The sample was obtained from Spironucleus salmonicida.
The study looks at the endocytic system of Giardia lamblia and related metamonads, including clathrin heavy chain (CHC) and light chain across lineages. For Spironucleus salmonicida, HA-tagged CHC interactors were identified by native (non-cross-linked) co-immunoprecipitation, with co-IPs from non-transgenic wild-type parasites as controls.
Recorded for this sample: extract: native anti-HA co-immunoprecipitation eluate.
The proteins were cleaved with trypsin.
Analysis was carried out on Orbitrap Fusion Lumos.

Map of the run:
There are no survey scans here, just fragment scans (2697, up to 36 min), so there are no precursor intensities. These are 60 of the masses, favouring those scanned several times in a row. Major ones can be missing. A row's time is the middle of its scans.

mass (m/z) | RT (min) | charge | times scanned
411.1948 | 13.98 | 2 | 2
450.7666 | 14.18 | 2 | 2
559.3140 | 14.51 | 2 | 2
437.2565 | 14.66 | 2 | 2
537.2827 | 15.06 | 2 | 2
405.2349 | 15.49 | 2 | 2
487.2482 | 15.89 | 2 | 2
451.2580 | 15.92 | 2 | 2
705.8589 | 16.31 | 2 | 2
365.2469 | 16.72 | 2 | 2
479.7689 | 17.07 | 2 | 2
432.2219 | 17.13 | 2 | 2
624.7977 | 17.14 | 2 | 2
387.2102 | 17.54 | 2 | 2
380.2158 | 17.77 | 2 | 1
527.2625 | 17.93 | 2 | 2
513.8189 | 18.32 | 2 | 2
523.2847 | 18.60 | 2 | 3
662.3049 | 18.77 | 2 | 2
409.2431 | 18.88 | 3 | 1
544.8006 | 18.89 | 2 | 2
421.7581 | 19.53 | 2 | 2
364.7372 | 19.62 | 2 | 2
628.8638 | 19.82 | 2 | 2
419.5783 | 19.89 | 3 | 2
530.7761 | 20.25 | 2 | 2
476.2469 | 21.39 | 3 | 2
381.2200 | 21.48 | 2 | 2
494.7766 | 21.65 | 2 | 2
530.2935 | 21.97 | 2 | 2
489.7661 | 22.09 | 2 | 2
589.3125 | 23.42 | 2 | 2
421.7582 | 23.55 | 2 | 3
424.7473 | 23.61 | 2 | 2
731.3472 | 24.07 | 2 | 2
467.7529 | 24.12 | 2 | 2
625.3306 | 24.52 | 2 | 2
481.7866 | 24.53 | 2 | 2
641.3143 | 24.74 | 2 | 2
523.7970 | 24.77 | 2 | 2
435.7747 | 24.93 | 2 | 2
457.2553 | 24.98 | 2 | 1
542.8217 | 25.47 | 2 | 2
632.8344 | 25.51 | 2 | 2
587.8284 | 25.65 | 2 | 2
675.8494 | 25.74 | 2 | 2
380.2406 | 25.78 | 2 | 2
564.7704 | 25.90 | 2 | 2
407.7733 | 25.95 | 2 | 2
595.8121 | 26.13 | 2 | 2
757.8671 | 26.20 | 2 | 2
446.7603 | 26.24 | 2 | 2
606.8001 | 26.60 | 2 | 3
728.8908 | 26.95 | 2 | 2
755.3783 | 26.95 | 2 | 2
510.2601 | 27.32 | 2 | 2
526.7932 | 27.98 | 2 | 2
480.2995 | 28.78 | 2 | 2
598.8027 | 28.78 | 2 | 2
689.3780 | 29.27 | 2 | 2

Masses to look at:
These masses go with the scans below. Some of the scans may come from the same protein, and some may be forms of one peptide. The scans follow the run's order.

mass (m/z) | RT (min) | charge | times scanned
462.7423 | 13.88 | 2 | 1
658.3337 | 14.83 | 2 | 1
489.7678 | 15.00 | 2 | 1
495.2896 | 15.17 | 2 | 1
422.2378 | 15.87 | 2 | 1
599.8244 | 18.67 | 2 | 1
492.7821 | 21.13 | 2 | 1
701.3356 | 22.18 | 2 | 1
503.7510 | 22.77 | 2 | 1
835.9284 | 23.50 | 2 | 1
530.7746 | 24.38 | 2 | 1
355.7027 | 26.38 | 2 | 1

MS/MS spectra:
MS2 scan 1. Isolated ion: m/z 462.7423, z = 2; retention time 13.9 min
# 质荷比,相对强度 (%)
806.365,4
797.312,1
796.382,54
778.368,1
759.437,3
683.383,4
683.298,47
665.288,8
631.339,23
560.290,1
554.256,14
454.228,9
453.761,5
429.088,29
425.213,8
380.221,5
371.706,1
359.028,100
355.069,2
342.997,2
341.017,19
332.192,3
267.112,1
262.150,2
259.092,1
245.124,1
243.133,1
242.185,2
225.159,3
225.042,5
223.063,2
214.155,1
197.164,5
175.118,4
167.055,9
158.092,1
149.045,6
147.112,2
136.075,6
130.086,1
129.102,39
Fragment matches: 796.382: y6; 683.298: y5; 554.256: y4; 454.228: parent-NH3^2+; 425.213: y3; 665.288: y5-H2O; 136.075: immonium Y; 175.118: y1; 225.159: b2-NH3; 262.150: y2; 242.185: b2; 158.092: y1-NH3; 778.368: y6-H2O; 245.124: y2-NH3
Suggested sequence: KLEEYSR
Estimated confidence: 99%
Protein: Coiled-coil protein (SS50377_13614, V6LRQ0)

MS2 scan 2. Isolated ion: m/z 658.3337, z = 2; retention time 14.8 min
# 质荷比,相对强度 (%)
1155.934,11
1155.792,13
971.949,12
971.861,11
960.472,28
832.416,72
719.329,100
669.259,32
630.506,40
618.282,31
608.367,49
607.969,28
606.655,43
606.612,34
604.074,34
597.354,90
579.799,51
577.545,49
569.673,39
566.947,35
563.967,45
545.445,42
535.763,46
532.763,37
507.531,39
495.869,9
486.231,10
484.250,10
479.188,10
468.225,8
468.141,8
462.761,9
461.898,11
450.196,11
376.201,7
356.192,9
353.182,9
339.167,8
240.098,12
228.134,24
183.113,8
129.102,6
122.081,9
Fragment matches: 719.329: y6; 832.416: y7; 535.763: y9-H2O^2+; 618.282: y5; 960.472: y8; 228.134: b2; 484.250: b4; 486.231: y4-NH3; 356.192: b3; 339.167: b3-NH3; 129.102: y1-H2O
Suggested sequence: LNQQLTDQNNK
Estimated confidence: 99%
Protein: Coiled-coil protein (SS50377_13614, V6LRQ0)

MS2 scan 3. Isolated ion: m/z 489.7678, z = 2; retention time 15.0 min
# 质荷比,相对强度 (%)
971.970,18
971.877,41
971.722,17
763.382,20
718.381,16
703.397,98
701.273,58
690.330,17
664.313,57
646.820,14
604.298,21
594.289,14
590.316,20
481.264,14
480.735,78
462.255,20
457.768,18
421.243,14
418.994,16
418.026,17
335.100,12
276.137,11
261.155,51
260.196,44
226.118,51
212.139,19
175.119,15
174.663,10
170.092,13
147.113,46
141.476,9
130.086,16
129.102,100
Fragment matches: 129.102: y1-H2O; 703.397: y6; 261.155: y2; 147.113: y1; 590.316: y5; 212.139: b2-CH4SO; 457.768: parent-CH4SO^2+; 130.086: y1-NH3; 718.381: b6; 276.137: b2
Suggested sequence: M(+15.99)KLDTLNK
Estimated confidence: 80%
Also possible: anything else - 20%
Protein: Coiled-coil protein (SS50377_13614, V6LRQ0), if the peptide is right

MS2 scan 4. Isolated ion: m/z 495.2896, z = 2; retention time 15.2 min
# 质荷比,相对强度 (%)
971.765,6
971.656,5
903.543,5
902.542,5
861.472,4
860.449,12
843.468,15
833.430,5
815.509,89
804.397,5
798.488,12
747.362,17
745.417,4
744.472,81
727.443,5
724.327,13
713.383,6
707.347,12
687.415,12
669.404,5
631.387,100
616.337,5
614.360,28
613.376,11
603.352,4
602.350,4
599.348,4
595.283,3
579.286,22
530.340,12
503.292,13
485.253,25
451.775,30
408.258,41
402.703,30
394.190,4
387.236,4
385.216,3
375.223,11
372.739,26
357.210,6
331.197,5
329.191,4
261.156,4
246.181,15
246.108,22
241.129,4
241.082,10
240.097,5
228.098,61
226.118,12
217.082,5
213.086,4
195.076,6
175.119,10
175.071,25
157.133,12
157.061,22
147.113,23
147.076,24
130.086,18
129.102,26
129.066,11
Fragment matches: 631.387: y5; 815.509: y7; 744.472: y6; 228.098: b3-H2O; 408.258: y7^2+; 451.775: y8^2+; 614.360: y5-NH3; 372.739: y6^2+; 129.102: y1-H2O; 175.071: b2; 147.076: a2; 147.113: y1; 157.061: b2-H2O; 246.108: b3; 130.086: y1-NH3; 843.468: b8; 798.488: y7-NH3; 530.340: y4; 613.376: y5-H2O; 357.210: y3-NH3; 903.543: y8 M+1; 902.542: y8; 727.443: y6-NH3; 616.337: b6; 261.156: y2
Suggested sequence: SSAITRLNK
Estimated confidence: 99%
Protein: Coiled-coil protein (SS50377_13614, V6LRQ0)

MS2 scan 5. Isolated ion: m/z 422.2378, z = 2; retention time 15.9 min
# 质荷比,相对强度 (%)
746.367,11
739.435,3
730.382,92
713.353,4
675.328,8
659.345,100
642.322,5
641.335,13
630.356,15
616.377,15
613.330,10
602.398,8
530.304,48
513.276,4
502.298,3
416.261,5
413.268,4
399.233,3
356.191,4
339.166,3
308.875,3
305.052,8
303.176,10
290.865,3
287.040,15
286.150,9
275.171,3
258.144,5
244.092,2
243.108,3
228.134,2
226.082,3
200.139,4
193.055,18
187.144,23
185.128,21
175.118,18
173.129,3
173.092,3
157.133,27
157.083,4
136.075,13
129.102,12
Fragment matches: 659.345: y5; 730.382: y6; 530.304: y4; 157.133: a2; 185.128: b2; 175.118: y1; 641.335: y5-H2O; 303.176: y2; 286.150: y2-NH3; 416.261: y3; 642.322: y5-NH3; 513.276: y4-NH3; 356.191: int NLQ; 713.353: y6-NH3; 200.139: int NL-CO; 399.233: y3-NH3; 226.082: int EN-H2O; 228.134: int NL; 244.092: int EN
Suggested sequence: LAENLQR
Estimated confidence: 99%
Protein: Uncharacterized protein (SS50377_11063, V6LWY5)

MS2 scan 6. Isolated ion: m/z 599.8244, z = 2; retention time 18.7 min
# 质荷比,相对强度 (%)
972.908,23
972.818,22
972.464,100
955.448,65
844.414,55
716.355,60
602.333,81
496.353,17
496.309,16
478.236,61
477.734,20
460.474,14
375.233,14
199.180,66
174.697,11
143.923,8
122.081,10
Fragment matches: 972.464: y8; 199.180: a2; 955.448: y8-NH3; 478.236: y8-NH3^2+; 716.355: y6; 844.414: y7; 477.734: y8-H2O^2+; 375.233: y3
Suggested sequence: LIQQDPEISR
Estimated confidence: 90%
Protein: Uncharacterized protein (SS50377_15783, V6LIE4)

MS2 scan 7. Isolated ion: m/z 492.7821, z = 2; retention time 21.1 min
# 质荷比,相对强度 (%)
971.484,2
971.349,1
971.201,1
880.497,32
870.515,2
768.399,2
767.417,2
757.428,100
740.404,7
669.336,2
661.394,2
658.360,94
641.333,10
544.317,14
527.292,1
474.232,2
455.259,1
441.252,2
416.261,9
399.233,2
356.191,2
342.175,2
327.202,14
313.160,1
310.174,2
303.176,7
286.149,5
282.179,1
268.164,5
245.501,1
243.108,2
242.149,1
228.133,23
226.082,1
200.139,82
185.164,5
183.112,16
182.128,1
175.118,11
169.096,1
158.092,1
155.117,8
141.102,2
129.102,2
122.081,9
Fragment matches: 757.428: y6; 658.360: y5; 200.139: a2; 228.133: b2; 544.317: y4; 327.202: b3; 175.118: y1; 641.333: y5-NH3; 416.261: y3; 740.404: y6-NH3; 303.176: y2; 286.149: y2-NH3; 870.515: y7; 356.191: int NQL; 310.174: b3-NH3; 243.108: int NQ; 342.175: int VNQ; 399.233: y3-NH3; 455.259: int LVNQ; 527.292: y4-NH3; 242.149: int QL; 158.092: y1-NH3
Suggested sequence: NLVNQLQR
Estimated confidence: 99%
Protein: Coiled-coil protein (SS50377_13614, V6LRQ0)

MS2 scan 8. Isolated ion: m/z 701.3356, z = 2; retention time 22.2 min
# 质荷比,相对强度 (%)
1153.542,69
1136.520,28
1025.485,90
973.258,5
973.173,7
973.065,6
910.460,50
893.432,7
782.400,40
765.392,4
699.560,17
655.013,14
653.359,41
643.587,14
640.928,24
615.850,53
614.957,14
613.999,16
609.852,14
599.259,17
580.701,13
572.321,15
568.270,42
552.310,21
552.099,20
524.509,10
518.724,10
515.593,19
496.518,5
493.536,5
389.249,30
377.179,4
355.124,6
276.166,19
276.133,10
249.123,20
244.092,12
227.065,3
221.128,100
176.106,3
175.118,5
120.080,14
Fragment matches: 221.128: a2; 1025.485: y8; 1153.542: y9; 910.460: y7; 568.270: y9-H2O^2+; 653.359: y5; 782.400: y6; 389.249: y3; 1136.520: y9-NH3; 552.310: y4; 249.123: b2; 276.166: y2; 120.080: immonium F; 244.092: int QD; 276.133: int FQ; 893.432: y7-NH3; 175.118: y1; 377.179: b3
Suggested sequence: TFQDQETYLTR
Estimated confidence: 99%
Protein: Coiled-coil protein (SS50377_13614, V6LRQ0)

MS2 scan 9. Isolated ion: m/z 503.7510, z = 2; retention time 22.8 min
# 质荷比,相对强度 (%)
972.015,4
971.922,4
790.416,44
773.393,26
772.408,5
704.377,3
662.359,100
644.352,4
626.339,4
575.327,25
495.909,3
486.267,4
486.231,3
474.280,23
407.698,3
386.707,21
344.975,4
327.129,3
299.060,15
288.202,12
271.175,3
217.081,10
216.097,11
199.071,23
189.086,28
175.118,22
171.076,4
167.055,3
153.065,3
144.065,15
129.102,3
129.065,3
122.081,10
Fragment matches: 662.359: y5; 790.416: y6; 189.086: a2; 773.393: y6-NH3; 575.327: y4; 199.071: b2-H2O; 474.280: y3; 175.118: y1; 386.707: y6-H2O^2+; 288.202: y2; 216.097: int QS; 217.081: b2; 772.408: y6-H2O; 644.352: y5-H2O; 327.129: b3-H2O; 271.175: y2-NH3
Suggested sequence: DTQSTWLR
Estimated confidence: 99%
Protein: Coiled-coil protein (SS50377_13614, V6LRQ0)

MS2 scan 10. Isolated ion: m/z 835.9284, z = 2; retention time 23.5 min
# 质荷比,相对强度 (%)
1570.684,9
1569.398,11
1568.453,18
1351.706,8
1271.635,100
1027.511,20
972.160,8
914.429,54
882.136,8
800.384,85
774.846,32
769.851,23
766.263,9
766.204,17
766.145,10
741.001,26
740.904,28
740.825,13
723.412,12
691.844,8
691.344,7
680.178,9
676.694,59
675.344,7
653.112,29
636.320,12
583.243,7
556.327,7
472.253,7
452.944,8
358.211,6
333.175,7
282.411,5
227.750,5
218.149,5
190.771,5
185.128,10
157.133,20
Fragment matches: 1271.635: y12; 800.384: y8; 914.429: y9; 1027.511: y10; 157.133: a2; 636.320: y12^2+; 185.128: b2; 691.844: y13-H2O^2+ M+1; 472.253: int PFIN; 691.344: y13-H2O^2+; 583.243: int PGQNGE; 358.211: int PFI; 218.149: y2
Suggested sequence: AISQPFINPGQNGEAK
Estimated confidence: 90%
Protein: Uncharacterized protein (SS50377_18315, V6LMQ9)

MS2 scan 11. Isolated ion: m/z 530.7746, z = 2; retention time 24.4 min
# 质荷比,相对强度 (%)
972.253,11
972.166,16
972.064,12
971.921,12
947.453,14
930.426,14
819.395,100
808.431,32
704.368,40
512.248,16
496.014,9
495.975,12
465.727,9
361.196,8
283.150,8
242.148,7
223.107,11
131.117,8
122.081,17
Fragment matches: 819.395: y6; 704.368: y5; 947.453: y7; 930.426: y7-NH3; 361.196: y2; 242.148: b2
Suggested sequence: IQDTELWR
Estimated confidence: 99%
Protein: Multidrug resistance-associated protein (SS50377_16376, V6LSR8)

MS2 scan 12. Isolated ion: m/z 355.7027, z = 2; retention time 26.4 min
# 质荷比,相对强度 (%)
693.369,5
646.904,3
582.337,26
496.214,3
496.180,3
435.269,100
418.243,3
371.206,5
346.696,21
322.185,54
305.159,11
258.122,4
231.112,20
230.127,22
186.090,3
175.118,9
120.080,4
Fragment matches: none
Suggested sequence: none found

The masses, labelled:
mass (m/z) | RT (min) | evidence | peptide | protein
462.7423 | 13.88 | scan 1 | KLEEYSR | Coiled-coil protein (V6LRQ0)
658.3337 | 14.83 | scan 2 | LNQQLTDQNNK | Coiled-coil protein (V6LRQ0)
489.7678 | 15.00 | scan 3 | M(+15.99)KLDTLNK (uncertain) | Coiled-coil protein (V6LRQ0), if the peptide is right
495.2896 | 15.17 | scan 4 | SSAITRLNK | Coiled-coil protein (V6LRQ0)
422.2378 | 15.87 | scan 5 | LAENLQR | Uncharacterized protein (V6LWY5)
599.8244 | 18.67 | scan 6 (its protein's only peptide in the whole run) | LIQQDPEISR | Uncharacterized protein (V6LIE4) (rests on one peptide)
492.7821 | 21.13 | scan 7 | NLVNQLQR | Coiled-coil protein (V6LRQ0)
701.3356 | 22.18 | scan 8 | TFQDQETYLTR | Coiled-coil protein (V6LRQ0)
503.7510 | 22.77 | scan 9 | DTQSTWLR | Coiled-coil protein (V6LRQ0)
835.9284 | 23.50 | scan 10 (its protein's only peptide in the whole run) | AISQPFINPGQNGEAK | Uncharacterized protein (V6LMQ9) (rests on one peptide)
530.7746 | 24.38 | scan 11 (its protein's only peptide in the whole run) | IQDTELWR | Multidrug resistance-associated protein (V6LSR8) (rests on one peptide)
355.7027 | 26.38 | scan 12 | unknown | -

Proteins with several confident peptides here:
- Scans 1, 2, 4, 7, 8 and 9: 6 peptides of Coiled-coil protein (SS50377_13614, V6LRQ0). These scans cover residues 41-51, 198-208, 475-490, 520-527 and 707-714 of its 804 residues. Scan 3 may belong here too.